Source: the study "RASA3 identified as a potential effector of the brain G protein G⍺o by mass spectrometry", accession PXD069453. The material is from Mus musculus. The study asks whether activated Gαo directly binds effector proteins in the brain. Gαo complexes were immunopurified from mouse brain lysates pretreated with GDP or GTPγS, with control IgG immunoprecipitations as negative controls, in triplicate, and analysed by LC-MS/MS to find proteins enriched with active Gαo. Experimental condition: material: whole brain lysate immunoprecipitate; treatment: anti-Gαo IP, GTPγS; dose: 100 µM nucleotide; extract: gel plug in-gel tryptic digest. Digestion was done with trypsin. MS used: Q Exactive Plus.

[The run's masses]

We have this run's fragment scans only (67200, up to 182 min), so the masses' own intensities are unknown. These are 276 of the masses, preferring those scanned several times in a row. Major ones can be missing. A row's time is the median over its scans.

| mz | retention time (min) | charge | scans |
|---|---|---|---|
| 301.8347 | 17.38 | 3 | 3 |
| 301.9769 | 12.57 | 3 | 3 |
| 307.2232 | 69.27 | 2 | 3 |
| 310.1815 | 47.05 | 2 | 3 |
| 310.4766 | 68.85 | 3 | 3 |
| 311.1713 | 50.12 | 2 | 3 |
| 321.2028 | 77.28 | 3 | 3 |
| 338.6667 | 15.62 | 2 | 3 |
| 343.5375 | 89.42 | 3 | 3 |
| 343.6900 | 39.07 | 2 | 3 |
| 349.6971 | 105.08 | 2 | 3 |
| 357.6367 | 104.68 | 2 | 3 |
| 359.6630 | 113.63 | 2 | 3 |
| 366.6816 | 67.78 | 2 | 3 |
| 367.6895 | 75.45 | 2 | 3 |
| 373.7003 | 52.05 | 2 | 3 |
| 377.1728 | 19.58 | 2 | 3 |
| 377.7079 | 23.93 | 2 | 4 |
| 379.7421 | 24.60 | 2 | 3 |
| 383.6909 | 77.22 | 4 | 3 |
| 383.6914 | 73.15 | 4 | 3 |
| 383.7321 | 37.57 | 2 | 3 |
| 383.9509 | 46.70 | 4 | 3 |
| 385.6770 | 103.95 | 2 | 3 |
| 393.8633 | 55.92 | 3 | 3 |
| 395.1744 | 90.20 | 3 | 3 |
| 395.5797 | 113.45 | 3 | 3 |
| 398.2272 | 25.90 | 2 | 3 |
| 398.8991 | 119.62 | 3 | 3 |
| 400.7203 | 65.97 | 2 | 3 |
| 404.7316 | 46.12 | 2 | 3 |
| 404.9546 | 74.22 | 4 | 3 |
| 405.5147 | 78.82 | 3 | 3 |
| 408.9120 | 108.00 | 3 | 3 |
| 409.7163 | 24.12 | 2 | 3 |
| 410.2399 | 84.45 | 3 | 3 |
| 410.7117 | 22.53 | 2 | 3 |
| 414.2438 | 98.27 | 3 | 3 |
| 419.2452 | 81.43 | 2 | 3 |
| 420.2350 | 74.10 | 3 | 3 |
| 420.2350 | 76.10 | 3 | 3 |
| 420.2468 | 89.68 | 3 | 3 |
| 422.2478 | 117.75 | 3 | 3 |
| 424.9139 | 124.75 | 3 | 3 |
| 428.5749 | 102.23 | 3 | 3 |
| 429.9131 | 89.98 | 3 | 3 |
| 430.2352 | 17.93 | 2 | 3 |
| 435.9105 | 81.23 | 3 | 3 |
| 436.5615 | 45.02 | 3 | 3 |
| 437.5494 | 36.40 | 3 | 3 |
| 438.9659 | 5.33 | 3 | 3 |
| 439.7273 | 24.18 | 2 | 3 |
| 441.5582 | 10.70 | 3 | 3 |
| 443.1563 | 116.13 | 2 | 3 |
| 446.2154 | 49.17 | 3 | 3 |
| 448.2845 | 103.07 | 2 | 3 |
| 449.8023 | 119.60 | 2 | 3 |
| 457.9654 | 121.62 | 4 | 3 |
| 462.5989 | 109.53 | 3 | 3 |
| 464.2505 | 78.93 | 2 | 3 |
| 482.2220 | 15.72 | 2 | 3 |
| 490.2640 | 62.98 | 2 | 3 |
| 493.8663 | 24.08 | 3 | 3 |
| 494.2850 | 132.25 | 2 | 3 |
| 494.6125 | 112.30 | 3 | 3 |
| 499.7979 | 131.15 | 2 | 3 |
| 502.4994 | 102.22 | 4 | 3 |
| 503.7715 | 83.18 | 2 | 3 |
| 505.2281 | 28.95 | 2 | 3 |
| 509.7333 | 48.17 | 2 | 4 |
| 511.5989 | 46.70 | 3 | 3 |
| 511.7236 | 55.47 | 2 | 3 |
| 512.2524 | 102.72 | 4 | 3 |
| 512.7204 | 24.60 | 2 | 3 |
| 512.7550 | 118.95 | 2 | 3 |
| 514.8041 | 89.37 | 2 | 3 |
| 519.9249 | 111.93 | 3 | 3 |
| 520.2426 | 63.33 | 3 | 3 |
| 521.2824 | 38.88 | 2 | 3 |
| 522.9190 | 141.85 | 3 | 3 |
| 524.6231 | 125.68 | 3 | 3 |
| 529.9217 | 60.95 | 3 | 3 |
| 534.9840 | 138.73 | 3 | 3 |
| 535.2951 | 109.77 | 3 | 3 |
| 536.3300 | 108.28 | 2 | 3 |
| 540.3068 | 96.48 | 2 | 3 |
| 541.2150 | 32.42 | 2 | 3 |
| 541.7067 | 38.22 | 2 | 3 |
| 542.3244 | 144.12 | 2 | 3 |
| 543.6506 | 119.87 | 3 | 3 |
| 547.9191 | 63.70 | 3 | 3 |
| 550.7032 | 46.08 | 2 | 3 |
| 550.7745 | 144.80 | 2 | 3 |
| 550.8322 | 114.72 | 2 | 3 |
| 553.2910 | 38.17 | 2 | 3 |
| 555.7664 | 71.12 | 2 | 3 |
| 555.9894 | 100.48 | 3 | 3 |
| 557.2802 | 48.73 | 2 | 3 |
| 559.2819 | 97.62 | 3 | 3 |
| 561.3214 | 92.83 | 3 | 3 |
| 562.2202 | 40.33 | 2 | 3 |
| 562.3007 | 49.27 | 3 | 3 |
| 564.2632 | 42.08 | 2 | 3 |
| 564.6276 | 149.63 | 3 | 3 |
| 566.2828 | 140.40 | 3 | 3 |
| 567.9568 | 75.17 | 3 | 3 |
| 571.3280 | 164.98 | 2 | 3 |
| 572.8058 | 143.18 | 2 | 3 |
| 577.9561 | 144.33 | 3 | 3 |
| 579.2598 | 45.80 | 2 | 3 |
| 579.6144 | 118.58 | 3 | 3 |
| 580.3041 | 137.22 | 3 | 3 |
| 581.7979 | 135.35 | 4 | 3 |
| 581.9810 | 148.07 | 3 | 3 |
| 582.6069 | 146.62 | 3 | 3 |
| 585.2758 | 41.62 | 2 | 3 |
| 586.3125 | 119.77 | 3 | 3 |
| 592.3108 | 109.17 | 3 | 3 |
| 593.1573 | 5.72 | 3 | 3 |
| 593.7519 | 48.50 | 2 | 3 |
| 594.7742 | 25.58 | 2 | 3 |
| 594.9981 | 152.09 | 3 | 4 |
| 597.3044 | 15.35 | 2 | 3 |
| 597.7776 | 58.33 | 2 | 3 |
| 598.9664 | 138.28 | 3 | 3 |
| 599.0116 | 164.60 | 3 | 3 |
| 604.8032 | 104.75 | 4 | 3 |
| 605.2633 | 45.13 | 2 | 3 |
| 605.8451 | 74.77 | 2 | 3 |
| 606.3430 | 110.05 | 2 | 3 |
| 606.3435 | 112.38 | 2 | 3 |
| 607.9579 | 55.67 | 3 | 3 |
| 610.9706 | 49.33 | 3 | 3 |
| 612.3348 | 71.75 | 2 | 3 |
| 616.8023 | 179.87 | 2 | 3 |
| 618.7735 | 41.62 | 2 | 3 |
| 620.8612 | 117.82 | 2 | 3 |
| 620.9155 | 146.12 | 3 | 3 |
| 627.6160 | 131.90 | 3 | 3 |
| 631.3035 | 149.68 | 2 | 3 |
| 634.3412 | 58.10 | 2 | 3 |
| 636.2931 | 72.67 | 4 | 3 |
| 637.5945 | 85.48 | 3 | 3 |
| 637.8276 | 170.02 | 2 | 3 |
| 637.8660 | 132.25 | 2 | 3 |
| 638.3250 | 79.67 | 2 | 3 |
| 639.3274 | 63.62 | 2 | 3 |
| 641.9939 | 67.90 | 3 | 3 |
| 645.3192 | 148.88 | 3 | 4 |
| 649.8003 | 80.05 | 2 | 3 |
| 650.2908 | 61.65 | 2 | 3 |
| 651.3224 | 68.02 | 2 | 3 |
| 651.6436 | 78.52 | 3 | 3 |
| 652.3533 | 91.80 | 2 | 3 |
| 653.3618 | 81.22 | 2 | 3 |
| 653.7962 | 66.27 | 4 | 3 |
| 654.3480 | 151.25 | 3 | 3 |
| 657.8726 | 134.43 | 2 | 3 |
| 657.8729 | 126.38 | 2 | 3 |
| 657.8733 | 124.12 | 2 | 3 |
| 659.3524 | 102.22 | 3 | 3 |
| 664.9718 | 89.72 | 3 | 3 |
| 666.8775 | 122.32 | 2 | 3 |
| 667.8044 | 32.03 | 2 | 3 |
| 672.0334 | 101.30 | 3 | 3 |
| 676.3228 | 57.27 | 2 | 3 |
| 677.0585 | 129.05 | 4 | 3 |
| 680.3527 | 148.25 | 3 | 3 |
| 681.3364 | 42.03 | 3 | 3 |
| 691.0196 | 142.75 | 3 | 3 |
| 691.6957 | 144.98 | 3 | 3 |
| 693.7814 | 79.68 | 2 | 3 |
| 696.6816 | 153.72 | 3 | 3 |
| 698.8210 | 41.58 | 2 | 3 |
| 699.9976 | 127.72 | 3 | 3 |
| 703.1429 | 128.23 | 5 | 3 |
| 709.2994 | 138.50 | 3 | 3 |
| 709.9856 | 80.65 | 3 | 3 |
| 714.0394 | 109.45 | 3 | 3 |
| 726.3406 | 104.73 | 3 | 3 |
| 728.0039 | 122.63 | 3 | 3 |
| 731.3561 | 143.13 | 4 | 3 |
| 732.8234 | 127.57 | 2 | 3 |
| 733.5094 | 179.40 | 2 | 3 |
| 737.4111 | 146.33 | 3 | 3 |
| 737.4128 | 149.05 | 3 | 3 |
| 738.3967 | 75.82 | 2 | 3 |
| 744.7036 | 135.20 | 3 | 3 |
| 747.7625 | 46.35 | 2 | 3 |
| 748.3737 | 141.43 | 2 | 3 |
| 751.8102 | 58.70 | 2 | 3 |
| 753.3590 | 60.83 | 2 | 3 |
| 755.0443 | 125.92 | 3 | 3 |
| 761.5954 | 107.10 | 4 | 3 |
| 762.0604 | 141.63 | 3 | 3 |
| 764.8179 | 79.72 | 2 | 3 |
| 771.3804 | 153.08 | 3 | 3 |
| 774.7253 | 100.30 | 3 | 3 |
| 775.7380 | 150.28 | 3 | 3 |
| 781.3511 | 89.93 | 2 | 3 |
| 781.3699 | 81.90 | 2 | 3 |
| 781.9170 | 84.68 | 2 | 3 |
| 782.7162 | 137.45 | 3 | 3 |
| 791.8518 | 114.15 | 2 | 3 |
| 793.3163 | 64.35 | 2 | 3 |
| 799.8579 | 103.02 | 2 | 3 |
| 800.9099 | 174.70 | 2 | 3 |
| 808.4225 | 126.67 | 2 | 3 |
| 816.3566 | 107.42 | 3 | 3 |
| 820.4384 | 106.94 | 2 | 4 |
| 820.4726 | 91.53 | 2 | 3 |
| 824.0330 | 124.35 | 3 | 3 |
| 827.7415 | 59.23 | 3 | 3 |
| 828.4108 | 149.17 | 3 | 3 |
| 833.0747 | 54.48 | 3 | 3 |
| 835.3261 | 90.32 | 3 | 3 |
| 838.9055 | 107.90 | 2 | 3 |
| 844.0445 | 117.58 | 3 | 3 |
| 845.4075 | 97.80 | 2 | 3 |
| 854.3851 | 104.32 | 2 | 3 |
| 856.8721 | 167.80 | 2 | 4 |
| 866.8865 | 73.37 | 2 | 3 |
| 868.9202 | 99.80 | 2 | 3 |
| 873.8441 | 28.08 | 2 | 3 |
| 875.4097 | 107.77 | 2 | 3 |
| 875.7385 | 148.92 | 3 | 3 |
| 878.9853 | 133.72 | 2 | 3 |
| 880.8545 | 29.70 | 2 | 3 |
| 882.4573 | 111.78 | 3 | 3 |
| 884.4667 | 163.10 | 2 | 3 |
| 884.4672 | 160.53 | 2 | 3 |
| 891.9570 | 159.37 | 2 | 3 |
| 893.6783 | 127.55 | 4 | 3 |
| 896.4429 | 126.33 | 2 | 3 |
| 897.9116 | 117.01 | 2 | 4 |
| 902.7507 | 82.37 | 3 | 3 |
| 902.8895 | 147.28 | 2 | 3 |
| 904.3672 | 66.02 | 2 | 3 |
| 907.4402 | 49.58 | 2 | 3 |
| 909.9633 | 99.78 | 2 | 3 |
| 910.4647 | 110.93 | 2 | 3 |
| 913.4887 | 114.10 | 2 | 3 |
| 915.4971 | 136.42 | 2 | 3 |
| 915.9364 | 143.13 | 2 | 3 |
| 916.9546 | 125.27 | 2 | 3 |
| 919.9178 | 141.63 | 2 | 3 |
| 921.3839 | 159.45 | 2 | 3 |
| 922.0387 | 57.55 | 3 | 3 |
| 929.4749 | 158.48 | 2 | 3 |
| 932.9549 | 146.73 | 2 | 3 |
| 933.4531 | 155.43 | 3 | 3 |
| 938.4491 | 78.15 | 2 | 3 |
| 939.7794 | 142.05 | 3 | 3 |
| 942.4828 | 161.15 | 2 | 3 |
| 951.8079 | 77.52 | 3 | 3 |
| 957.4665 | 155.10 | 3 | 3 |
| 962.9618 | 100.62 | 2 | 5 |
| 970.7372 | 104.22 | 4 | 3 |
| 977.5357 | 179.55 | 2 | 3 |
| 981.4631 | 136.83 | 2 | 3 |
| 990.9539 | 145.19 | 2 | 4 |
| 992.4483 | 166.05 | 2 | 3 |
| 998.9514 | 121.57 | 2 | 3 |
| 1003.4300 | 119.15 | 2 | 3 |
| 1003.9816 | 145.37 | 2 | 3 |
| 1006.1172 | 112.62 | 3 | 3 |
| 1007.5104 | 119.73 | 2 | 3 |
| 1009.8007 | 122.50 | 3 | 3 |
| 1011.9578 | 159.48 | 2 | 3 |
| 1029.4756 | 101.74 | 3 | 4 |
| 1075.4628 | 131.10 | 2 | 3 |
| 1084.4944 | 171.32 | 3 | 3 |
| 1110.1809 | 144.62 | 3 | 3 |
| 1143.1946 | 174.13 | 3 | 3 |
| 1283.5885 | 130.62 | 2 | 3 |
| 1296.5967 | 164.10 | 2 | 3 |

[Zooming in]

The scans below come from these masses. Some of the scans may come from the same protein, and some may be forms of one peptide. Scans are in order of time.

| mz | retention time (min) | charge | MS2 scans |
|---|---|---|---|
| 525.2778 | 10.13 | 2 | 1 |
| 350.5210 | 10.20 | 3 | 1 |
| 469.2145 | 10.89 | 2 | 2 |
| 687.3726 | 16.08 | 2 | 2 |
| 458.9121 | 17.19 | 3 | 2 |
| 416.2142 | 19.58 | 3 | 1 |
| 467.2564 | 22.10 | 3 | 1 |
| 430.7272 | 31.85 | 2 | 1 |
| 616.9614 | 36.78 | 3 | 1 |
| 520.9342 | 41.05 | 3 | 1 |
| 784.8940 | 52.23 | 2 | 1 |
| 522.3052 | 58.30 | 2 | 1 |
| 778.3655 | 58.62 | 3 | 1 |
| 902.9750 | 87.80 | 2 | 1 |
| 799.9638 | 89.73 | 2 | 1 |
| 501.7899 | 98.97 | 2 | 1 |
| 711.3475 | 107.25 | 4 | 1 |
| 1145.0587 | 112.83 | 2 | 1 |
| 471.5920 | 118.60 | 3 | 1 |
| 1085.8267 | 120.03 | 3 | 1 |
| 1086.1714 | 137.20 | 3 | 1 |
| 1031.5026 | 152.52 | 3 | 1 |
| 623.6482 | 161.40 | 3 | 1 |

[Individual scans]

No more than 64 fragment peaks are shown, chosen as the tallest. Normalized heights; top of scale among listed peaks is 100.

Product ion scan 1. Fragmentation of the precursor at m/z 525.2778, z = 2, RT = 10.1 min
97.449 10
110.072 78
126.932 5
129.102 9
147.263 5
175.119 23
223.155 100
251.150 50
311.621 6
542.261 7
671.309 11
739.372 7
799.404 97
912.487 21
What it could be:
1. HIKETHER | 0.99
What each peak is:
97.449 10 <unknown>
110.072 78 <imm H>
126.932 5 <unknown>
129.102 9 <unknown>
147.263 5 <unknown>
175.119 23 <y1>
223.155 100 <a2>
251.150 50 <b2>
311.621 6 <unknown>
542.261 7 <unknown>
671.309 11 <y5>
739.372 7 <unknown>
799.404 97 <y6>
912.487 21 <y7>

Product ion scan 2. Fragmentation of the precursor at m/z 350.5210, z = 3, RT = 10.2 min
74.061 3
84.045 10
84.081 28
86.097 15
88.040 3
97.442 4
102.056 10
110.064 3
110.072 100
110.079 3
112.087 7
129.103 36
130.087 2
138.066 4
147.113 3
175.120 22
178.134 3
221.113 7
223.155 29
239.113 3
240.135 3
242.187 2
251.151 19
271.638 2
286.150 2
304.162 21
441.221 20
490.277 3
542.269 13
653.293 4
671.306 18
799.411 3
Same neutral mass as scan 1, at another charge and at about the same time. Shared peaks include scan 1's b2, y1, y5 and y6.
What it could be:
1. HIKETHER | 0.99
What each peak is:
74.061 3 <imm T>
84.045 10 <imm E-H2O>
84.081 28 <imm K-NH3>
86.097 15 <imm L/I>
88.040 3 <unknown>
97.442 4 <unknown>
102.056 10 <imm E>
110.064 3 <unknown>
110.072 100 <imm H>
110.079 3 <unknown>
112.087 7 <imm R-NH3>
129.103 36 <unknown>
130.087 2 <unknown>
138.066 4 <unknown>
147.113 3 <unknown>
175.120 22 <y1>
178.134 3 <unknown>
221.113 7 <y3^2+>
223.155 29 <a2>
239.113 3 <internal TH>
240.135 3 <unknown>
242.187 2 <internal IK>
251.151 19 <b2>
271.638 2 <y4^2+>
286.150 2 <y2-H2O>
304.162 21 <y2>
441.221 20 <y3>
490.277 3 <b4-H2O>
542.269 13 <y4>
653.293 4 <unknown>
671.306 18 <y5>
799.411 3 <y6>

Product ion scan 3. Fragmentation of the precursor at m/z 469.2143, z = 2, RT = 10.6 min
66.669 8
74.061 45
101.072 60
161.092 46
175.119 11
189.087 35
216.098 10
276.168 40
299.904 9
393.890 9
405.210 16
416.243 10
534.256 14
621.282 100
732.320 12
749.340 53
What it could be:
1. TSQSEETR | 0.99
What each peak is:
66.669 8 <unknown>
74.061 45 <a1>
101.072 60 <imm Q>
161.092 46 <a2>
175.119 11 <y1>
189.087 35 <b2>
216.098 10 <internal SQ>
276.168 40 <y2>
299.904 9 <unknown>
393.890 9 <unknown>
405.210 16 <y3>
416.243 10 <unknown>
534.256 14 <y4>
621.282 100 <y5>
732.320 12 <y6-NH3>
749.340 53 <y6>

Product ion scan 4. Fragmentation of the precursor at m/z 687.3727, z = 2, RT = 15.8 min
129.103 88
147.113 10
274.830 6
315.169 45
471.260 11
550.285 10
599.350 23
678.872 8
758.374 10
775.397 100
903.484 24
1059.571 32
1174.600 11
What it could be:
1. KADGVKPQTNSTK | 0.99
What each peak is:
129.103 88 <y1-H2O>
147.113 10 <y1>
274.830 6 <unknown>
315.169 45 <b3>
471.260 11 <b5>
550.285 10 <y5>
599.350 23 <b6>
678.872 8 <p-NH3^2+>
758.374 10 <y7-NH3>
775.397 100 <y7>
903.484 24 <y8>
1059.571 32 <y10>
1174.600 11 <y11>

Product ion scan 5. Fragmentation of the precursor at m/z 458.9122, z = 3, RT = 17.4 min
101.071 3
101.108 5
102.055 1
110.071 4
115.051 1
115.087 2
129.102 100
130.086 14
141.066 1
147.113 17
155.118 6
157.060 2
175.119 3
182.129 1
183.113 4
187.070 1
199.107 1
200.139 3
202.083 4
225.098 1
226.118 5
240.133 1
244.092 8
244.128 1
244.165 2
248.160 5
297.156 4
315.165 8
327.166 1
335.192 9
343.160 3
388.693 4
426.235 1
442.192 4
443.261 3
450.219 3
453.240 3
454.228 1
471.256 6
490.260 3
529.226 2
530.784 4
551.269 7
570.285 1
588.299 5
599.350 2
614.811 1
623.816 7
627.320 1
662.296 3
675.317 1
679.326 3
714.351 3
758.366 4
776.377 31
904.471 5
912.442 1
Compared with scan 4, the neutral mass is about 0.98 Da heavier. The peaks in common include that scan's b3, b5, b6 and y1. Moved by the same mass: that scan's y5 to 551.269, y7 to 776.377, y8 to 904.471.
What it could be:
1. KADGVKPQTN[Deamidated]STK | 0.99
What each peak is:
101.071 3 <imm Q>
101.108 5 <a1>
102.055 1 <unknown>
110.071 4 <unknown>
115.051 1 <unknown>
115.087 2 <unknown>
129.102 100 <y1-H2O>
130.086 14 <y1-NH3>
141.066 1 <unknown>
147.113 17 <y1>
155.118 6 <unknown>
157.060 2 <unknown>
175.119 3 <unknown>
182.129 1 <b2-H2O>
183.113 4 <b2-NH3>
187.070 1 <internal AD>
199.107 1 <unknown>
200.139 3 <b2>
202.083 4 <unknown>
225.098 1 <unknown>
226.118 5 <internal PQ>
240.133 1 <unknown>
244.092 8 <internal ADG>
244.128 1 <unknown>
244.165 2 <unknown>
248.160 5 <y2>
297.156 4 <b3-H2O>
315.165 8 <b3>
327.166 1 <internal PQT>
335.192 9 <y3>
343.160 3 <internal ADGV>
388.693 4 <y7^2+>
426.235 1 <unknown>
442.192 4 <internal PQTN[Deamidated]>
443.261 3 <a5>
450.219 3 <y4>
453.240 3 <p-NH3^3+>
454.228 1 <b5-NH3>
471.256 6 <b5>
490.260 3 <unknown>
529.226 2 <internal PQTN[Deamidated]S>
530.784 4 <y10^2+>
551.269 7 <y5>
570.285 1 <unknown>
588.299 5 <y11^2+>
599.350 2 <b6>
614.811 1 <b12^2+>
623.816 7 <y12^2+>
627.320 1 <unknown>
662.296 3 <y6-NH3>
675.317 1 <unknown>
679.326 3 <y6>
714.351 3 <unknown>
758.366 4 <y7-H2O>
776.377 31 <y7>
904.471 5 <y8>
912.442 1 <unknown>

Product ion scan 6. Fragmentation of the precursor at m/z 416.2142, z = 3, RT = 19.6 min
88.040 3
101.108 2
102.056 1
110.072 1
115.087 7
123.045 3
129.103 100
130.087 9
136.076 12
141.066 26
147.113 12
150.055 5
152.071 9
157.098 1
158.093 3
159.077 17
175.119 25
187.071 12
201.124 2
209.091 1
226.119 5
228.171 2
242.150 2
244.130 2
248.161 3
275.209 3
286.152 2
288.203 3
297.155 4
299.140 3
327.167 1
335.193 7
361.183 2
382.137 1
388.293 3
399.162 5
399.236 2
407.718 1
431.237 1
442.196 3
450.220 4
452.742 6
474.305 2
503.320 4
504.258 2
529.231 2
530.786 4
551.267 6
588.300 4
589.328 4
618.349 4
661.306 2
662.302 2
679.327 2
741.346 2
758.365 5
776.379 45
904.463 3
Against scan 5, the neutral mass is about 128.09 Da lighter. Shared peaks include scan 5's y2, y3, y4, y5, y6, y7, y10^2+ and y11^2+. Moved by the same mass: that scan's b3 to 187.071 (b2 here).
What it could be:
1. ADGVKPQTN[Deamidated]STK | 0.99
What each peak is:
88.040 3 <imm D>
101.108 2 <imm K>
102.056 1 <unknown>
110.072 1 <unknown>
115.087 7 <unknown>
123.045 3 <unknown>
129.103 100 <y1-H2O>
130.087 9 <y1-NH3>
136.076 12 <unknown>
141.066 26 <unknown>
147.113 12 <y1>
150.055 5 <unknown>
152.071 9 <unknown>
157.098 1 <unknown>
158.093 3 <unknown>
159.077 17 <a2>
175.119 25 <unknown>
187.071 12 <b2>
201.124 2 <unknown>
209.091 1 <unknown>
226.119 5 <unknown>
228.171 2 <unknown>
242.150 2 <unknown>
244.130 2 <unknown>
248.161 3 <y2>
275.209 3 <unknown>
286.152 2 <unknown>
288.203 3 <unknown>
297.155 4 <unknown>
299.140 3 <unknown>
327.167 1 <internal PQT>
335.193 7 <y3>
361.183 2 <unknown>
382.137 1 <unknown>
388.293 3 <unknown>
399.162 5 <unknown>
399.236 2 <unknown>
407.718 1 <unknown>
431.237 1 <unknown>
442.196 3 <internal PQTN[Deamidated]>
450.220 4 <y4>
452.742 6 <y8^2+>
474.305 2 <unknown>
503.320 4 <unknown>
504.258 2 <unknown>
529.231 2 <unknown>
530.786 4 <y10^2+>
551.267 6 <y5>
588.300 4 <y11^2+>
589.328 4 <unknown>
618.349 4 <unknown>
661.306 2 <unknown>
662.302 2 <y6-NH3>
679.327 2 <y6>
741.346 2 <unknown>
758.365 5 <y7-H2O>
776.379 45 <y7>
904.463 3 <unknown>

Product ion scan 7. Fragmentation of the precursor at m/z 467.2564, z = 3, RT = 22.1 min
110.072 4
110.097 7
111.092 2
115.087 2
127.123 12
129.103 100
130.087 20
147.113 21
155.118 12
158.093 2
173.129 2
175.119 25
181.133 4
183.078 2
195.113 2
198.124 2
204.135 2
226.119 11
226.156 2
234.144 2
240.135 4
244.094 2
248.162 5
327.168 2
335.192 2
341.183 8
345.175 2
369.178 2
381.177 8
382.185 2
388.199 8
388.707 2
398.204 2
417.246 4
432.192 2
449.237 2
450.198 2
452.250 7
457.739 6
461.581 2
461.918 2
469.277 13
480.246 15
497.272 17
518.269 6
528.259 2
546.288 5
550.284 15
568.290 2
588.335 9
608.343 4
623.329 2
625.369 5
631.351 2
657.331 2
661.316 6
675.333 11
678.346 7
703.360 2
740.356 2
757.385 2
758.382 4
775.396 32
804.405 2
Relative to scan 4, this peptide measures about 26.02 Da heavier. The peaks in common include that scan's y1, y5 and y7. Moved by the same mass: that scan's b3 to 341.183, b5 to 497.272, b6 to 625.369.
What it could be:
1. [Delta:H(2)C(2)]-KADGVKPQTNSTK | 0.90
What each peak is:
110.072 4 <unknown>
110.097 7 <unknown>
111.092 2 <unknown>
115.087 2 <unknown>
127.123 12 <a1>
129.103 100 <y1-H2O>
130.087 20 <y1-NH3>
147.113 21 <y1>
155.118 12 <b1>
158.093 2 <unknown>
173.129 2 <unknown>
175.119 25 <unknown>
181.133 4 <unknown>
183.078 2 <unknown>
195.113 2 <unknown>
198.124 2 <internal PQ-CO>
204.135 2 <unknown>
226.119 11 <internal PQ>
226.156 2 <b2>
234.144 2 <unknown>
240.135 4 <b5-H2O^2+>
244.094 2 <internal ADG>
248.162 5 <y2>
327.168 2 <internal PQT>
335.192 2 <y3>
341.183 8 <b3>
345.175 2 <unknown>
369.178 2 <unknown>
381.177 8 <b4-NH3>
382.185 2 <unknown>
388.199 8 <y7^2+>
388.707 2 <unknown>
398.204 2 <b4>
417.246 4 <unknown>
432.192 2 <unknown>
449.237 2 <y4>
450.198 2 <unknown>
452.250 7 <y8^2+>
457.739 6 <unknown>
461.581 2 <p-NH3^3+>
461.918 2 <p-NH3^3+ iso1>
469.277 13 <a5>
480.246 15 <b5-NH3>
497.272 17 <b5>
518.269 6 <unknown>
528.259 2 <unknown>
546.288 5 <unknown>
550.284 15 <y5>
568.290 2 <b11-NH3^2+>
588.335 9 <unknown>
608.343 4 <b6-NH3>
623.329 2 <y12^2+>
625.369 5 <b6>
631.351 2 <unknown>
657.331 2 <unknown>
661.316 6 <y6-NH3>
675.333 11 <unknown>
678.346 7 <y6>
703.360 2 <unknown>
740.356 2 <unknown>
757.385 2 <y7-H2O>
758.382 4 <unknown>
775.396 32 <y7>
804.405 2 <unknown>

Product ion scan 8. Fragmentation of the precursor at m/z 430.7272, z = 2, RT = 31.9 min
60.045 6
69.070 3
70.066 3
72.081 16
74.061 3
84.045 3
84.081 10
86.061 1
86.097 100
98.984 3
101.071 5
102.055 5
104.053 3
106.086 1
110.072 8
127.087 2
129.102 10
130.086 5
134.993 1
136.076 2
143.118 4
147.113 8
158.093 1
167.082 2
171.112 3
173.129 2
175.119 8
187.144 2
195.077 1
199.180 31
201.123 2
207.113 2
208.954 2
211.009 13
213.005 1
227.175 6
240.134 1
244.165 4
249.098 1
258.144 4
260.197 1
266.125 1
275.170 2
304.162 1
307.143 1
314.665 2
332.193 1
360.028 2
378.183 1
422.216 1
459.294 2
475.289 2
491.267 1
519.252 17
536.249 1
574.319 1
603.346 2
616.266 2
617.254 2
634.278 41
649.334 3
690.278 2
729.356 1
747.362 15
What it could be:
1. ILDSQER | 0.99
What each peak is:
60.045 6 <imm S>
69.070 3 <unknown>
70.066 3 <unknown>
72.081 16 <unknown>
74.061 3 <unknown>
84.045 3 <imm E-H2O>
84.081 10 <unknown>
86.061 1 <unknown>
86.097 100 <imm L/I>
98.984 3 <unknown>
101.071 5 <imm Q>
102.055 5 <imm E>
104.053 3 <unknown>
106.086 1 <unknown>
110.072 8 <unknown>
127.087 2 <unknown>
129.102 10 <unknown>
130.086 5 <unknown>
134.993 1 <unknown>
136.076 2 <unknown>
143.118 4 <unknown>
147.113 8 <unknown>
158.093 1 <y1-NH3>
167.082 2 <unknown>
171.112 3 <unknown>
173.129 2 <unknown>
175.119 8 <y1>
187.144 2 <unknown>
195.077 1 <unknown>
199.180 31 <a2>
201.123 2 <unknown>
207.113 2 <unknown>
208.954 2 <unknown>
211.009 13 <unknown>
213.005 1 <unknown>
227.175 6 <b2>
240.134 1 <unknown>
244.165 4 <unknown>
249.098 1 <unknown>
258.144 4 <unknown>
260.197 1 <unknown>
266.125 1 <unknown>
275.170 2 <unknown>
304.162 1 <y2>
307.143 1 <unknown>
314.665 2 <unknown>
332.193 1 <unknown>
360.028 2 <unknown>
378.183 1 <unknown>
422.216 1 <p-NH3^2+>
459.294 2 <unknown>
475.289 2 <unknown>
491.267 1 <unknown>
519.252 17 <y4>
536.249 1 <unknown>
574.319 1 <unknown>
603.346 2 <unknown>
616.266 2 <y5-H2O>
617.254 2 <y5-NH3>
634.278 41 <y5>
649.334 3 <unknown>
690.278 2 <unknown>
729.356 1 <y6-H2O>
747.362 15 <y6>

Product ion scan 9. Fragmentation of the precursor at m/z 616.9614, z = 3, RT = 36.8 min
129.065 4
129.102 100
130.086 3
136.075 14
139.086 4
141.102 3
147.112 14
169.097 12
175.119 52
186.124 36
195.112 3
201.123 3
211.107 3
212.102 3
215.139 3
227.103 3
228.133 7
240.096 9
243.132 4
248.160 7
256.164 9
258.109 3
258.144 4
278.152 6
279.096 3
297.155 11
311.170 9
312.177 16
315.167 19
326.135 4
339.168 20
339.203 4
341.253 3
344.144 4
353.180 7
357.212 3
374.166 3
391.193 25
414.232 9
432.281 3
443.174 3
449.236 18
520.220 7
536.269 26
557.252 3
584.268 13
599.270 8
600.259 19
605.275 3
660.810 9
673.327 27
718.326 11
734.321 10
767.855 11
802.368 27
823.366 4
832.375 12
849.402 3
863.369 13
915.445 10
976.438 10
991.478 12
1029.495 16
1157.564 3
What it could be:
1. GKEVDYQNLEHSHHR | 0.99
What each peak is:
129.065 4 <unknown>
129.102 100 <unknown>
130.086 3 <unknown>
136.075 14 <imm Y>
139.086 4 <unknown>
141.102 3 <unknown>
147.112 14 <unknown>
169.097 12 <b2-NH3>
175.119 52 <y1>
186.124 36 <b2>
195.112 3 <unknown>
201.123 3 <unknown>
211.107 3 <unknown>
212.102 3 <unknown>
215.139 3 <internal LE-CO>
227.103 3 <unknown>
228.133 7 <internal NL>
240.096 9 <unknown>
243.132 4 <internal LE>
248.160 7 <unknown>
256.164 9 <unknown>
258.109 3 <unknown>
258.144 4 <internal KE>
278.152 6 <unknown>
279.096 3 <internal DY>
297.155 11 <b3-H2O>
311.170 9 <unknown>
312.177 16 <y2>
315.167 19 <b3>
326.135 4 <internal EVD-H2O>
339.168 20 <unknown>
339.203 4 <internal KEV-H2O>
341.253 3 <unknown>
344.144 4 <internal EVD>
353.180 7 <unknown>
357.212 3 <internal KEV>
374.166 3 <unknown>
391.193 25 <unknown>
414.232 9 <b4>
432.281 3 <unknown>
443.174 3 <unknown>
449.236 18 <y3>
520.220 7 <unknown>
536.269 26 <y4>
557.252 3 <unknown>
584.268 13 <unknown>
599.270 8 <unknown>
600.259 19 <unknown>
605.275 3 <unknown>
660.810 9 <y10^2+>
673.327 27 <y5>
718.326 11 <y11^2+>
734.321 10 <unknown>
767.855 11 <y12^2+>
802.368 27 <y6>
823.366 4 <y13-H2O^2+>
832.375 12 <y13^2+>
849.402 3 <unknown>
863.369 13 <unknown>
915.445 10 <y7>
976.438 10 <unknown>
991.478 12 <unknown>
1029.495 16 <y8>
1157.564 3 <y9>

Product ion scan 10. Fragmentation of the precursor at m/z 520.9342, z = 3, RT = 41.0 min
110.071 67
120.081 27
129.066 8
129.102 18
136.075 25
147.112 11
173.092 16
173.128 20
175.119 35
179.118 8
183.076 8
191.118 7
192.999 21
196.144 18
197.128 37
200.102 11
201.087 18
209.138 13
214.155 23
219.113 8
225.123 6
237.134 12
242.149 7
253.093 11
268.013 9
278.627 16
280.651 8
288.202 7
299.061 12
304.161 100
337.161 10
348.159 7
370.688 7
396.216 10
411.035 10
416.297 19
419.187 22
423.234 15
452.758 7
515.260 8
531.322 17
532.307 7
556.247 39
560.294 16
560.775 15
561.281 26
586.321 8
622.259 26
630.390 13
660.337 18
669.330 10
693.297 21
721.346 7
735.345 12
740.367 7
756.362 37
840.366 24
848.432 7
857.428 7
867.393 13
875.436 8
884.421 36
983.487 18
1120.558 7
What it could be:
1. QLAQHVQSLHDER | 0.99
What each peak is:
110.071 67 <imm H>
120.081 27 <unknown>
129.066 8 <unknown>
129.102 18 <unknown>
136.075 25 <unknown>
147.112 11 <unknown>
173.092 16 <unknown>
173.128 20 <unknown>
175.119 35 <y1>
179.118 8 <unknown>
183.076 8 <unknown>
191.118 7 <unknown>
192.999 21 <unknown>
196.144 18 <unknown>
197.128 37 <unknown>
200.102 11 <internal AQ>
201.087 18 <unknown>
209.138 13 <internal HV-CO>
214.155 23 <a2>
219.113 8 <unknown>
225.123 6 <b2-NH3>
237.134 12 <internal HV>
242.149 7 <b2>
253.093 11 <internal HD>
268.013 9 <unknown>
278.627 16 <y4^2+>
280.651 8 <b5-H2O^2+>
288.202 7 <unknown>
299.061 12 <unknown>
304.161 100 <y2>
337.161 10 <internal AQH>
348.159 7 <unknown>
370.688 7 <unknown>
396.216 10 <unknown>
411.035 10 <unknown>
416.297 19 <unknown>
419.187 22 <y3>
423.234 15 <b4-H2O>
452.758 7 <unknown>
515.260 8 <p-NH3^3+>
531.322 17 <unknown>
532.307 7 <unknown>
556.247 39 <y4>
560.294 16 <b5-H2O>
560.775 15 <y9^2+>
561.281 26 <b5-NH3>
586.321 8 <unknown>
622.259 26 <unknown>
630.390 13 <unknown>
660.337 18 <unknown>
669.330 10 <y5>
693.297 21 <unknown>
721.346 7 <unknown>
735.345 12 <unknown>
740.367 7 <unknown>
756.362 37 <y6>
840.366 24 <unknown>
848.432 7 <unknown>
857.428 7 <unknown>
867.393 13 <y7-NH3>
875.436 8 <b8-NH3>
884.421 36 <y7>
983.487 18 <y8>
1120.558 7 <unknown>

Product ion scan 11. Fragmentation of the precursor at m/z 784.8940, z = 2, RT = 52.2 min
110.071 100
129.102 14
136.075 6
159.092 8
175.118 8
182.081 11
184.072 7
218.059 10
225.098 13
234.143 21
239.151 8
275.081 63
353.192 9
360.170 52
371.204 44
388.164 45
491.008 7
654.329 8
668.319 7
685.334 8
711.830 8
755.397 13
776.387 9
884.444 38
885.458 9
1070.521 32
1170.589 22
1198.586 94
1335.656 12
What it could be:
1. VREQLEEWQHSK | 0.99
What each peak is:
110.071 100 <imm H>
129.102 14 <y1-H2O>
136.075 6 <unknown>
159.092 8 <imm W>
175.118 8 <unknown>
182.081 11 <unknown>
184.072 7 <unknown>
218.059 10 <unknown>
225.098 13 <internal HS>
234.143 21 <y2>
239.151 8 <b2-NH3>
275.081 63 <unknown>
353.192 9 <y3-H2O>
360.170 52 <unknown>
371.204 44 <y3>
388.164 45 <unknown>
491.008 7 <unknown>
654.329 8 <unknown>
668.319 7 <b10^2+>
685.334 8 <y5>
711.830 8 <b11^2+>
755.397 13 <b6>
776.387 9 <p-NH3^2+>
884.444 38 <b7>
885.458 9 <unknown>
1070.521 32 <b8>
1170.589 22 <a9>
1198.586 94 <b9>
1335.656 12 <b10>

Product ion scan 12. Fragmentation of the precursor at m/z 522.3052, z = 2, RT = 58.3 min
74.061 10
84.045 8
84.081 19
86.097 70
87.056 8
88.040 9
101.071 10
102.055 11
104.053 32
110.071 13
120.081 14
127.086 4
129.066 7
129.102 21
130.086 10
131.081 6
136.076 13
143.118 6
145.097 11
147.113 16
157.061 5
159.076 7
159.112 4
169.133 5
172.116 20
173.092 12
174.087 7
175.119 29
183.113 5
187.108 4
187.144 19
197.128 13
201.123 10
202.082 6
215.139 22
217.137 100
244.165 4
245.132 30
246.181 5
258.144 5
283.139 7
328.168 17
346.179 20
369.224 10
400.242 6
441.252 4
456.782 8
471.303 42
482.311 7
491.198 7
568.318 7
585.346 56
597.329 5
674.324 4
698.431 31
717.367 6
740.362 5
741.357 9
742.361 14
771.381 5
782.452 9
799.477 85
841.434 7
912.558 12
What it could be:
1. MLTINPAKR | 0.99
What each peak is:
74.061 10 <imm T>
84.045 8 <unknown>
84.081 19 <imm K-NH3>
86.097 70 <imm L/I>
87.056 8 <imm N>
88.040 9 <unknown>
101.071 10 <unknown>
102.055 11 <unknown>
104.053 32 <imm M>
110.071 13 <unknown>
120.081 14 <unknown>
127.086 4 <unknown>
129.066 7 <unknown>
129.102 21 <unknown>
130.086 10 <unknown>
131.081 6 <unknown>
136.076 13 <unknown>
143.118 6 <unknown>
145.097 11 <unknown>
147.113 16 <unknown>
157.061 5 <unknown>
159.076 7 <unknown>
159.112 4 <unknown>
169.133 5 <unknown>
172.116 20 <unknown>
173.092 12 <unknown>
174.087 7 <unknown>
175.119 29 <y1>
183.113 5 <unknown>
187.108 4 <unknown>
187.144 19 <internal LT-CO>
197.128 13 <internal LT-H2O>
201.123 10 <unknown>
202.082 6 <unknown>
215.139 22 <internal LT>
217.137 100 <a2>
244.165 4 <unknown>
245.132 30 <b2>
246.181 5 <unknown>
258.144 5 <unknown>
283.139 7 <internal NPA>
328.168 17 <b3-H2O>
346.179 20 <b3>
369.224 10 <unknown>
400.242 6 <y7^2+>
441.252 4 <b4-H2O>
456.782 8 <y8^2+>
471.303 42 <y4>
482.311 7 <unknown>
491.198 7 <unknown>
568.318 7 <y5-NH3>
585.346 56 <y5>
597.329 5 <unknown>
674.324 4 <unknown>
698.431 31 <y6>
717.367 6 <unknown>
740.362 5 <unknown>
741.357 9 <unknown>
742.361 14 <unknown>
771.381 5 <unknown>
782.452 9 <y7-NH3>
799.477 85 <y7>
841.434 7 <unknown>
912.558 12 <y8>

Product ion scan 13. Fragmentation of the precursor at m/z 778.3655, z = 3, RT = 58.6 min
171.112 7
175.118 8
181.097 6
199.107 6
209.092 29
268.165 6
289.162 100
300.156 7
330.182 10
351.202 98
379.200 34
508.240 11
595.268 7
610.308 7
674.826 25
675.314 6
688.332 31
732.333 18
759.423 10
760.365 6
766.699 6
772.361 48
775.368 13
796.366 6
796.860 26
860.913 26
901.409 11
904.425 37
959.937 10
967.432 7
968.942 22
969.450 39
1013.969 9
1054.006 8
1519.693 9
What it could be:
1. EPGLESKEDESTISGDRVDGGR | 0.99
What each peak is:
171.112 7 <internal GL>
175.118 8 <y1>
181.097 6 <unknown>
199.107 6 <a2>
209.092 29 <b2-H2O>
268.165 6 <internal PGL>
289.162 100 <y3>
300.156 7 <internal GLE>
330.182 10 <y6^2+>
351.202 98 <unknown>
379.200 34 <b4-H2O>
508.240 11 <b5-H2O>
595.268 7 <b6-H2O>
610.308 7 <y12^2+>
674.826 25 <y13^2+>
675.314 6 <unknown>
688.332 31 <unknown>
732.333 18 <y14^2+>
759.423 10 <unknown>
760.365 6 <unknown>
766.699 6 <unknown>
772.361 48 <p-H2O^3+>
775.368 13 <unknown>
796.366 6 <unknown>
796.860 26 <y15^2+>
860.913 26 <y16^2+>
901.409 11 <y9-NH3>
904.425 37 <y17^2+>
959.937 10 <y18-H2O^2+>
967.432 7 <b9-H2O>
968.942 22 <y18^2+>
969.450 39 <y18^2+ iso1>
1013.969 9 <b19-H2O^2+>
1054.006 8 <y20^2+>
1519.693 9 <unknown>

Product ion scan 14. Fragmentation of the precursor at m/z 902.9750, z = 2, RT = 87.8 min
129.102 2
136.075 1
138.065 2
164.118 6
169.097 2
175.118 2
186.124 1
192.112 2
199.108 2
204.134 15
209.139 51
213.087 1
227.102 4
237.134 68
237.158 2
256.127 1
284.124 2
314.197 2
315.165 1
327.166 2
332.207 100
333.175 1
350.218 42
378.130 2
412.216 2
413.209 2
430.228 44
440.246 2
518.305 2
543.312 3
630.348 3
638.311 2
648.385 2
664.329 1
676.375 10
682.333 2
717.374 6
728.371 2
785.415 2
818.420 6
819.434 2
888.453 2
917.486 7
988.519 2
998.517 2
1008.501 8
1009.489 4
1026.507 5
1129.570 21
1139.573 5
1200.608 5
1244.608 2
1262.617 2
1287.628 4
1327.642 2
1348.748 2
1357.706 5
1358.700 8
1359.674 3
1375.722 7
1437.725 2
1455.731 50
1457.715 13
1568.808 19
What it could be:
1. HVLPASAPDVTSSLPEGK | 0.99
What each peak is:
129.102 2 <y1-H2O>
136.075 1 <unknown>
138.065 2 <unknown>
164.118 6 <unknown>
169.097 2 <internal PA>
175.118 2 <unknown>
186.124 1 <y2-H2O>
192.112 2 <unknown>
199.108 2 <internal PE-CO>
204.134 15 <y2>
209.139 51 <a2>
213.087 1 <internal PD>
227.102 4 <internal PE>
237.134 68 <b2>
237.158 2 <unknown>
256.127 1 <internal PAS>
284.124 2 <internal APD>
314.197 2 <unknown>
315.165 1 <y3-H2O>
327.166 2 <internal PASA>
332.207 100 <b3-H2O>
333.175 1 <y3>
350.218 42 <b3>
378.130 2 <unknown>
412.216 2 <y4-H2O>
413.209 2 <unknown>
430.228 44 <y4>
440.246 2 <unknown>
518.305 2 <b5>
543.312 3 <y5>
630.348 3 <y6>
638.311 2 <unknown>
648.385 2 <a7>
664.329 1 <unknown>
676.375 10 <b7>
682.333 2 <unknown>
717.374 6 <y7>
728.371 2 <y15^2+>
785.415 2 <unknown>
818.420 6 <y8>
819.434 2 <unknown>
888.453 2 <b9>
917.486 7 <y9>
988.519 2 <unknown>
998.517 2 <unknown>
1008.501 8 <unknown>
1009.489 4 <unknown>
1026.507 5 <unknown>
1129.570 21 <y11>
1139.573 5 <unknown>
1200.608 5 <y12>
1244.608 2 <b13-H2O>
1262.617 2 <b13>
1287.628 4 <y13>
1327.642 2 <unknown>
1348.748 2 <unknown>
1357.706 5 <b14-H2O>
1358.700 8 <unknown>
1359.674 3 <unknown>
1375.722 7 <b14>
1437.725 2 <y15-H2O>
1455.731 50 <y15>
1457.715 13 <unknown>
1568.808 19 <y16>

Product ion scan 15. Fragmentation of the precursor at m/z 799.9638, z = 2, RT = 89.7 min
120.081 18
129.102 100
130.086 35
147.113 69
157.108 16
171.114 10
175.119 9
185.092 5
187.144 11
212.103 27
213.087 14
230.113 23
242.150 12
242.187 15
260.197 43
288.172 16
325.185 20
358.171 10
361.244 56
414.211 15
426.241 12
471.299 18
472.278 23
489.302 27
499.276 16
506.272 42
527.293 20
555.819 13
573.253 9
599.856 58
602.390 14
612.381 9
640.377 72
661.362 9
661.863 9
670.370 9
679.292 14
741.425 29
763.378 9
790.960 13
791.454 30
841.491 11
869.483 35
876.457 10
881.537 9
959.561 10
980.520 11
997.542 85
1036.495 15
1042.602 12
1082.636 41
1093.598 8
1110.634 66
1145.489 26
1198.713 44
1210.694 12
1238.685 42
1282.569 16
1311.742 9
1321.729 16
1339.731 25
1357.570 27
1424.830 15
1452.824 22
What it could be:
1. RQELITQQIQTLK | 0.99
What each peak is:
120.081 18 <unknown>
129.102 100 <y1-H2O>
130.086 35 <y1-NH3>
147.113 69 <y1>
157.108 16 <unknown>
171.114 10 <unknown>
175.119 9 <unknown>
185.092 5 <unknown>
187.144 11 <unknown>
212.103 27 <internal TQ-H2O>
213.087 14 <unknown>
230.113 23 <internal TQ>
242.150 12 <internal QI>
242.187 15 <y2-H2O>
260.197 43 <y2>
288.172 16 <unknown>
325.185 20 <unknown>
358.171 10 <internal TQQ>
361.244 56 <y3>
414.211 15 <b3>
426.241 12 <b7-H2O^2+>
471.299 18 <unknown>
472.278 23 <y4-NH3>
489.302 27 <y4>
499.276 16 <b8^2+>
506.272 42 <unknown>
527.293 20 <b4>
555.819 13 <b9^2+>
573.253 9 <unknown>
599.856 58 <unknown>
602.390 14 <y5>
612.381 9 <a5>
640.377 72 <b5>
661.362 9 <b11-H2O^2+>
661.863 9 <b11-NH3^2+>
670.370 9 <b11^2+>
679.292 14 <unknown>
741.425 29 <b6>
763.378 9 <unknown>
790.960 13 <p-H2O^2+>
791.454 30 <p-NH3^2+>
841.491 11 <a7>
869.483 35 <b7>
876.457 10 <unknown>
881.537 9 <unknown>
959.561 10 <y8>
980.520 11 <b8-NH3>
997.542 85 <b8>
1036.495 15 <unknown>
1042.602 12 <unknown>
1082.636 41 <a9>
1093.598 8 <b9-NH3>
1110.634 66 <b9>
1145.489 26 <unknown>
1198.713 44 <unknown>
1210.694 12 <a10>
1238.685 42 <b10>
1282.569 16 <unknown>
1311.742 9 <a11>
1321.729 16 <b11-H2O>
1339.731 25 <b11>
1357.570 27 <unknown>
1424.830 15 <a12>
1452.824 22 <b12>

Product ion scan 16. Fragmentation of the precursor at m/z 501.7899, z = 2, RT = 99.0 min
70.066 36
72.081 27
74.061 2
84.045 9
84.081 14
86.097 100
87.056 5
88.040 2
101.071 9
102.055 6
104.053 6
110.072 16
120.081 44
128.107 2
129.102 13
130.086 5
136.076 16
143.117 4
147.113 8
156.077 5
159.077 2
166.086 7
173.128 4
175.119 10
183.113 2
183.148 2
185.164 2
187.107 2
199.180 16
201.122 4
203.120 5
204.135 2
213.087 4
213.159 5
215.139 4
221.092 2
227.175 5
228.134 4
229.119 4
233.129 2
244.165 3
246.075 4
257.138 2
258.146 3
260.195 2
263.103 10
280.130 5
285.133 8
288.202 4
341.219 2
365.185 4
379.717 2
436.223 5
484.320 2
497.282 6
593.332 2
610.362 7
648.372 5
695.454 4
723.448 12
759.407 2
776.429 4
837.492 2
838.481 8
What it could be:
1. KRPDLLNF | 0.45
What each peak is:
70.066 36 <imm P>
72.081 27 <unknown>
74.061 2 <unknown>
84.045 9 <unknown>
84.081 14 <imm K-NH3>
86.097 100 <imm L/I>
87.056 5 <imm N>
88.040 2 <imm D>
101.071 9 <unknown>
102.055 6 <unknown>
104.053 6 <unknown>
110.072 16 <unknown>
120.081 44 <imm F>
128.107 2 <unknown>
129.102 13 <unknown>
130.086 5 <unknown>
136.076 16 <unknown>
143.117 4 <unknown>
147.113 8 <unknown>
156.077 5 <unknown>
159.077 2 <unknown>
166.086 7 <y1>
173.128 4 <unknown>
175.119 10 <unknown>
183.113 2 <unknown>
183.148 2 <unknown>
185.164 2 <unknown>
187.107 2 <unknown>
199.180 16 <internal LL-CO>
201.122 4 <internal DL-CO>
203.120 5 <unknown>
204.135 2 <unknown>
213.087 4 <internal PD>
213.159 5 <unknown>
215.139 4 <unknown>
221.092 2 <unknown>
227.175 5 <internal LL>
228.134 4 <internal LN>
229.119 4 <internal DL>
233.129 2 <unknown>
244.165 3 <unknown>
246.075 4 <unknown>
257.138 2 <unknown>
258.146 3 <unknown>
260.195 2 <unknown>
263.103 10 <y2-NH3>
280.130 5 <y2>
285.133 8 <unknown>
288.202 4 <unknown>
341.219 2 <internal LLN>
365.185 4 <unknown>
379.717 2 <unknown>
436.223 5 <unknown>
484.320 2 <unknown>
497.282 6 <b4>
593.332 2 <b5-NH3>
610.362 7 <b5>
648.372 5 <unknown>
695.454 4 <a6>
723.448 12 <b6>
759.407 2 <unknown>
776.429 4 <unknown>
837.492 2 <b7>
838.481 8 <unknown>

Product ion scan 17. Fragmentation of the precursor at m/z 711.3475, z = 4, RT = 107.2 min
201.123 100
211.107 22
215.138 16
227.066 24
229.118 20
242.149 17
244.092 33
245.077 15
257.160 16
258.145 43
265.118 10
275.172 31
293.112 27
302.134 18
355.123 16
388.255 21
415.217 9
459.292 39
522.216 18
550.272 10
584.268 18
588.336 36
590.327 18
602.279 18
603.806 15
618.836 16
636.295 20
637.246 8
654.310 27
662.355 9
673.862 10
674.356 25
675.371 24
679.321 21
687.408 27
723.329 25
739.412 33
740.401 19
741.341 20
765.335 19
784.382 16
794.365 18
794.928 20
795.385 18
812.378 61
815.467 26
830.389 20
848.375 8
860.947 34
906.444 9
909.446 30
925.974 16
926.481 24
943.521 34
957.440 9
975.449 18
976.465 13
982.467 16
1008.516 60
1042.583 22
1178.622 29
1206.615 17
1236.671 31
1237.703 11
What it could be:
1. EVEDKASAYEDQLQGHVQQVEALQK | 0.90
What each peak is:
201.123 100 <a2>
211.107 22 <b2-H2O>
215.138 16 <unknown>
227.066 24 <internal ED-H2O>
229.118 20 <b2>
242.149 17 <internal QL>
244.092 33 <internal DQ>
245.077 15 <internal ED>
257.160 16 <y2-H2O>
258.145 43 <y2-NH3>
265.118 10 <internal YE-CO>
275.172 31 <y2>
293.112 27 <internal YE>
302.134 18 <unknown>
355.123 16 <unknown>
388.255 21 <y3>
415.217 9 <unknown>
459.292 39 <y4>
522.216 18 <unknown>
550.272 10 <unknown>
584.268 18 <unknown>
588.336 36 <y5>
590.327 18 <y10^2+>
602.279 18 <unknown>
603.806 15 <unknown>
618.836 16 <y11^2+>
636.295 20 <unknown>
637.246 8 <unknown>
654.310 27 <b6-H2O>
662.355 9 <unknown>
673.862 10 <y12-H2O^2+>
674.356 25 <y12-NH3^2+>
675.371 24 <unknown>
679.321 21 <unknown>
687.408 27 <y6>
723.329 25 <unknown>
739.412 33 <y13^2+>
740.401 19 <unknown>
741.341 20 <b7-H2O>
765.335 19 <unknown>
784.382 16 <unknown>
794.365 18 <unknown>
794.928 20 <y14-NH3^2+>
795.385 18 <unknown>
812.378 61 <b8-H2O>
815.467 26 <y7>
830.389 20 <b8>
848.375 8 <unknown>
860.947 34 <y15^2+>
906.444 9 <unknown>
909.446 30 <unknown>
925.974 16 <unknown>
926.481 24 <unknown>
943.521 34 <y8>
957.440 9 <unknown>
975.449 18 <b9-H2O>
976.465 13 <unknown>
982.467 16 <unknown>
1008.516 60 <unknown>
1042.583 22 <y9>
1178.622 29 <unknown>
1206.615 17 <unknown>
1236.671 31 <y11>
1237.703 11 <unknown>

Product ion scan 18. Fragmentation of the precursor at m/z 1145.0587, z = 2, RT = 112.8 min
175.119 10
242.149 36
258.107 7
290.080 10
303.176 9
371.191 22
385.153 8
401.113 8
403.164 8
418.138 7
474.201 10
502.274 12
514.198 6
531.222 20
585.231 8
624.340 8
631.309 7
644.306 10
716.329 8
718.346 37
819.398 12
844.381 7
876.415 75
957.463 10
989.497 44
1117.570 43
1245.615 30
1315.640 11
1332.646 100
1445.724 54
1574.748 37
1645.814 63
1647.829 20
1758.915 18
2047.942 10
What it could be:
1. LQEC[Carbamidomethyl]IAELSQQLGTSEQAQR | 0.99
What each peak is:
175.119 10 <y1>
242.149 36 <b2>
258.107 7 <internal QE>
290.080 10 <internal EC[Carbamidomethyl]>
303.176 9 <y2>
371.191 22 <b3>
385.153 8 <internal EC[Carbamidomethyl]I-H2O>
401.113 8 <unknown>
403.164 8 <internal EC[Carbamidomethyl]I>
418.138 7 <internal QEC[Carbamidomethyl]>
474.201 10 <internal EC[Carbamidomethyl]IA>
502.274 12 <y4>
514.198 6 <b4-NH3>
531.222 20 <b4>
585.231 8 <unknown>
624.340 8 <unknown>
631.309 7 <y5>
644.306 10 <b5>
716.329 8 <unknown>
718.346 37 <y6>
819.398 12 <y7>
844.381 7 <b7>
876.415 75 <y8>
957.463 10 <b8>
989.497 44 <y9>
1117.570 43 <y10>
1245.615 30 <y11>
1315.640 11 <y12-NH3>
1332.646 100 <y12>
1445.724 54 <y13>
1574.748 37 <y14>
1645.814 63 <y15>
1647.829 20 <unknown>
1758.915 18 <y16>
2047.942 10 <y18>

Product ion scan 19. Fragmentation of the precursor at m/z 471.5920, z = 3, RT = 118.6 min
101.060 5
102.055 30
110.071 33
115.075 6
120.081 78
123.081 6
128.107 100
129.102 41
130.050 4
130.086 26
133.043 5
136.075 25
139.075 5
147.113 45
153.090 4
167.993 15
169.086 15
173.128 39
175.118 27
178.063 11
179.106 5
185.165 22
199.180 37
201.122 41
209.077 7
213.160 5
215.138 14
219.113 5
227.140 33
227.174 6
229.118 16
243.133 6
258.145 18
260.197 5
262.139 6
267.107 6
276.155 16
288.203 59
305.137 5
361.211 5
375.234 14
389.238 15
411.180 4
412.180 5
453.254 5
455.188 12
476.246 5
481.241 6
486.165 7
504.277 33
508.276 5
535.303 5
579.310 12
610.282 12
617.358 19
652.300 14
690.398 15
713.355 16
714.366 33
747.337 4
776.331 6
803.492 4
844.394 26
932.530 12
What it could be:
1. [Acetyl]-LSTHELTSLLEK | 0.85
What each peak is:
101.060 5 <unknown>
102.055 30 <imm E>
110.071 33 <imm H>
115.075 6 <unknown>
120.081 78 <unknown>
123.081 6 <unknown>
128.107 100 <a1>
129.102 41 <y1-H2O>
130.050 4 <unknown>
130.086 26 <y1-NH3>
133.043 5 <unknown>
136.075 25 <unknown>
139.075 5 <unknown>
147.113 45 <y1>
153.090 4 <unknown>
167.993 15 <unknown>
169.086 15 <unknown>
173.128 39 <unknown>
175.118 27 <unknown>
178.063 11 <unknown>
179.106 5 <unknown>
185.165 22 <unknown>
199.180 37 <unknown>
201.122 41 <unknown>
209.077 7 <unknown>
213.160 5 <unknown>
215.138 14 <a2>
219.113 5 <unknown>
227.140 33 <unknown>
227.174 6 <unknown>
229.118 16 <unknown>
243.133 6 <b2>
258.145 18 <y2-H2O>
260.197 5 <unknown>
262.139 6 <unknown>
267.107 6 <unknown>
276.155 16 <y2>
288.203 59 <unknown>
305.137 5 <unknown>
361.211 5 <unknown>
375.234 14 <unknown>
389.238 15 <y3>
411.180 4 <unknown>
412.180 5 <unknown>
453.254 5 <unknown>
455.188 12 <internal STHE>
476.246 5 <unknown>
481.241 6 <b4>
486.165 7 <unknown>
504.277 33 <unknown>
508.276 5 <unknown>
535.303 5 <y9^2+>
579.310 12 <unknown>
610.282 12 <b5>
617.358 19 <unknown>
652.300 14 <unknown>
690.398 15 <y6>
713.355 16 <unknown>
714.366 33 <unknown>
747.337 4 <unknown>
776.331 6 <unknown>
803.492 4 <y7>
844.394 26 <unknown>
932.530 12 <y8>

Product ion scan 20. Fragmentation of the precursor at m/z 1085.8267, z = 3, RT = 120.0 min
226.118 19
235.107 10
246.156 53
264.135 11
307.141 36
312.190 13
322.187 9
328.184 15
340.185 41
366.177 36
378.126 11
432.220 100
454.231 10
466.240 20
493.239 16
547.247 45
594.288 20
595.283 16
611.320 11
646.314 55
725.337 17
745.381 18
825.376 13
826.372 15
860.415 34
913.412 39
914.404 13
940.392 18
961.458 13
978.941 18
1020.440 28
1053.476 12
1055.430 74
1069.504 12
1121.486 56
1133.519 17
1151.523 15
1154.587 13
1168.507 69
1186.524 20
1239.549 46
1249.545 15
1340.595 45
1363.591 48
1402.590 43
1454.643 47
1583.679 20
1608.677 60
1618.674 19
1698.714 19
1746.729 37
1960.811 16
What it could be:
1. YALDEM[Oxidation]PTTLPQGTINMNQC[Carbamidomethyl]TDVVDGEAR | 0.99
What each peak is:
226.118 19 <internal PQ>
235.107 10 <b2>
246.156 53 <y2>
264.135 11 <unknown>
307.141 36 <unknown>
312.190 13 <internal TLP>
322.187 9 <unknown>
328.184 15 <unknown>
340.185 41 <unknown>
366.177 36 <unknown>
378.126 11 <unknown>
432.220 100 <y4>
454.231 10 <unknown>
466.240 20 <unknown>
493.239 16 <unknown>
547.247 45 <y5>
594.288 20 <unknown>
595.283 16 <unknown>
611.320 11 <unknown>
646.314 55 <y6>
725.337 17 <unknown>
745.381 18 <y7>
825.376 13 <unknown>
826.372 15 <unknown>
860.415 34 <y8>
913.412 39 <unknown>
914.404 13 <unknown>
940.392 18 <unknown>
961.458 13 <y9>
978.941 18 <unknown>
1020.440 28 <b9-H2O>
1053.476 12 <unknown>
1055.430 74 <unknown>
1069.504 12 <unknown>
1121.486 56 <y10>
1133.519 17 <b10-H2O>
1151.523 15 <b10>
1154.587 13 <unknown>
1168.507 69 <unknown>
1186.524 20 <unknown>
1239.549 46 <unknown>
1249.545 15 <y11>
1340.595 45 <unknown>
1363.591 48 <y12>
1402.590 43 <unknown>
1454.643 47 <y26^2+>
1583.679 20 <unknown>
1608.677 60 <y14>
1618.674 19 <unknown>
1698.714 19 <unknown>
1746.729 37 <unknown>
1960.811 16 <unknown>

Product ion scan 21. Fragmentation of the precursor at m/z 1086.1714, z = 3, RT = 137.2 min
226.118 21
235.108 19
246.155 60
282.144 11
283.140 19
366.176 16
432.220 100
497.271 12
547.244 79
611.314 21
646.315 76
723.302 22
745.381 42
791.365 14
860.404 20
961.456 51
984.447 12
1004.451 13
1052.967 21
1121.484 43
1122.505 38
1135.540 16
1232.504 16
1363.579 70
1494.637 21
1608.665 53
What it could be:
1. YALDEMP[Oxidation]TTLPQGTINMNQC[Carbamidomethyl]TDVVDGEAR selected as M+1 | 0.35
2. YALDEM[Oxidation]PTTLPQGTINMNQC[Carbamidomethyl]TDVVDGEAR selected as M+1 | 0.30
3. YALDEMPTTLP[Oxidation]QGTINMNQC[Carbamidomethyl]TDVVDGEAR selected as M+1 | 0.15
What each peak is (top candidate):
226.118 21 <internal PQ>
235.108 19 <b2>
246.155 60 <y2>
282.144 11 <unknown>
283.140 19 <internal PQG>
366.176 16 <unknown>
432.220 100 <y4>
497.271 12 <internal PQGTI>
547.244 79 <y5>
611.314 21 <internal PQGTIN>
646.315 76 <y6>
723.302 22 <b6>
745.381 42 <y7>
791.365 14 <unknown>
860.404 20 <y8>
961.456 51 <y9>
984.447 12 <unknown>
1004.451 13 <y18^2+>
1052.967 21 <y19^2+>
1121.484 43 <y10>
1122.505 38 <unknown>
1135.540 16 <unknown>
1232.504 16 <y11-NH3>
1363.579 70 <y12>
1494.637 21 <y13>
1608.665 53 <y14>

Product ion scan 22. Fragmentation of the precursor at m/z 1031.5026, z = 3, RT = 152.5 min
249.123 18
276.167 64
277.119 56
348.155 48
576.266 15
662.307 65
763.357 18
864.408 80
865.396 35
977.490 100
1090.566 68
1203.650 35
What it could be:
1. FEALDIEKAEHMETNMLILTTPSSDTR | 0.90
What each peak is:
249.123 18 <a2>
276.167 64 <y2>
277.119 56 <b2>
348.155 48 <b3>
576.266 15 <b5>
662.307 65 <y6>
763.357 18 <y7>
864.408 80 <y8>
865.396 35 <unknown>
977.490 100 <y9>
1090.566 68 <y10>
1203.650 35 <y11>

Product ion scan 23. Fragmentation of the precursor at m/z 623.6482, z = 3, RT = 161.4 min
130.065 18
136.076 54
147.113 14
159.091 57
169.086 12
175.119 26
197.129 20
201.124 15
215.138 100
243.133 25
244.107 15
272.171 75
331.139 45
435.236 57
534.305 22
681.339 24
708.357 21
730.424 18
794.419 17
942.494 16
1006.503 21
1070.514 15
What it could be:
1. EIISGWLEM[Oxidation]LM[Oxidation]VYPR | 0.99
What each peak is:
130.065 18 <unknown>
136.076 54 <imm Y>
147.113 14 <unknown>
159.091 57 <imm W>
169.086 12 <unknown>
175.119 26 <y1>
197.129 20 <unknown>
201.124 15 <internal IS>
215.138 100 <a2>
243.133 25 <b2>
244.107 15 <internal GW>
272.171 75 <y2>
331.139 45 <internal SGW>
435.236 57 <y3>
534.305 22 <y4>
681.339 24 <y5>
708.357 21 <unknown>
730.424 18 <y6-CH4SO>
794.419 17 <y6>
942.494 16 <unknown>
1006.503 21 <y8-CH4SO>
1070.514 15 <y8>

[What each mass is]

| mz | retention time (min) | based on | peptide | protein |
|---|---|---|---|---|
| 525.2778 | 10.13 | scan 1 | HIKETHER | Mprip |
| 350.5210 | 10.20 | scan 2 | HIKETHER | Mprip |
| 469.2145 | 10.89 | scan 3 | TSQSEETR | Camk2b (or a close relative) |
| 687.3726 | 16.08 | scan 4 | KADGVKPQTNSTK | Camk2b |
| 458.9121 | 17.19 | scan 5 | KADGVKPQTN[Deamidated]STK | Camk2b |
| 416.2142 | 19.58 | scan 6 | ADGVKPQTN[Deamidated]STK | Camk2b |
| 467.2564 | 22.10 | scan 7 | [Delta:H(2)C(2)]-KADGVKPQTNSTK | Camk2b |
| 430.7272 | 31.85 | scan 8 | ILDSQER | Rgs7 (or a close relative) |
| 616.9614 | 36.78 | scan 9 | GKEVDYQNLEHSHHR | Mprip |
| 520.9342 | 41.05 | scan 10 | QLAQHVQSLHDER | Mprip |
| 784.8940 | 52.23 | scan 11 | VREQLEEWQHSK | Mprip |
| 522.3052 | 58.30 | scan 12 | MLTINPAKR | Camk2b (or a close relative) |
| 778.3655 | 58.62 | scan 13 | EPGLESKEDESTISGDRVDGGR | Mprip |
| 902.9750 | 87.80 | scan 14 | HVLPASAPDVTSSLPEGK | Mprip |
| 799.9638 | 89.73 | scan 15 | RQELITQQIQTLK | Mprip |
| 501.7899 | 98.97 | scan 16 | KRPDLLNF (only a guess) | Mprip, if the peptide is right |
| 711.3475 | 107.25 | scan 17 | EVEDKASAYEDQLQGHVQQVEALQK | Mprip |
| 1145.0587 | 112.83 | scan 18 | LQEC[Carbamidomethyl]IAELSQQLGTSEQAQR | Mprip |
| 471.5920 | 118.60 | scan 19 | [Acetyl]-LSTHELTSLLEK | Mprip |
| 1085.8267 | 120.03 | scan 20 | YALDEM[Oxidation]PTTLPQGTINMNQC[Carbamidomethyl]TDVVDGEAR | Mprip |
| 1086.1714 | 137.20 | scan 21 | YALDEMP[Oxidation]TTLPQGTINMNQC[Carbamidomethyl]TDVVDGEAR selected as M+1 (site uncertain) | Mprip |
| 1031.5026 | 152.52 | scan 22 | FEALDIEKAEHMETNMLILTTPSSDTR | Mprip |
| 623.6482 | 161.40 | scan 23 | EIISGWLEM[Oxidation]LM[Oxidation]VYPR | Mprip |

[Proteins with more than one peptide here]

- Scans 1, 2, 9, 10, 11, 13, 14, 15, 17, 18, 19, 20, 21, 22 and 23: 13 peptides of Myosin phosphatase Rho-interacting protein (Mprip, Q5SWZ5). These scans cover residues 84-112, 136-150, 239-260, 307-333, 444-461, 633-644, 715-727, 779-790, 838-857, 887-911, 940-952, 982-996 and 1017-1024 of its 2269 residues. Scan 16 may belong here too.
- Scans 3, 4, 5, 6, 7 and 12: 4 peptides of Calcium/calmodulin-dependent protein kinase type II subunit beta (Camk2b, P28652). These scans cover residues 252-260, 348-360 and 510-517 of its 542 residues. 2 of the peptides could also come from a close relative.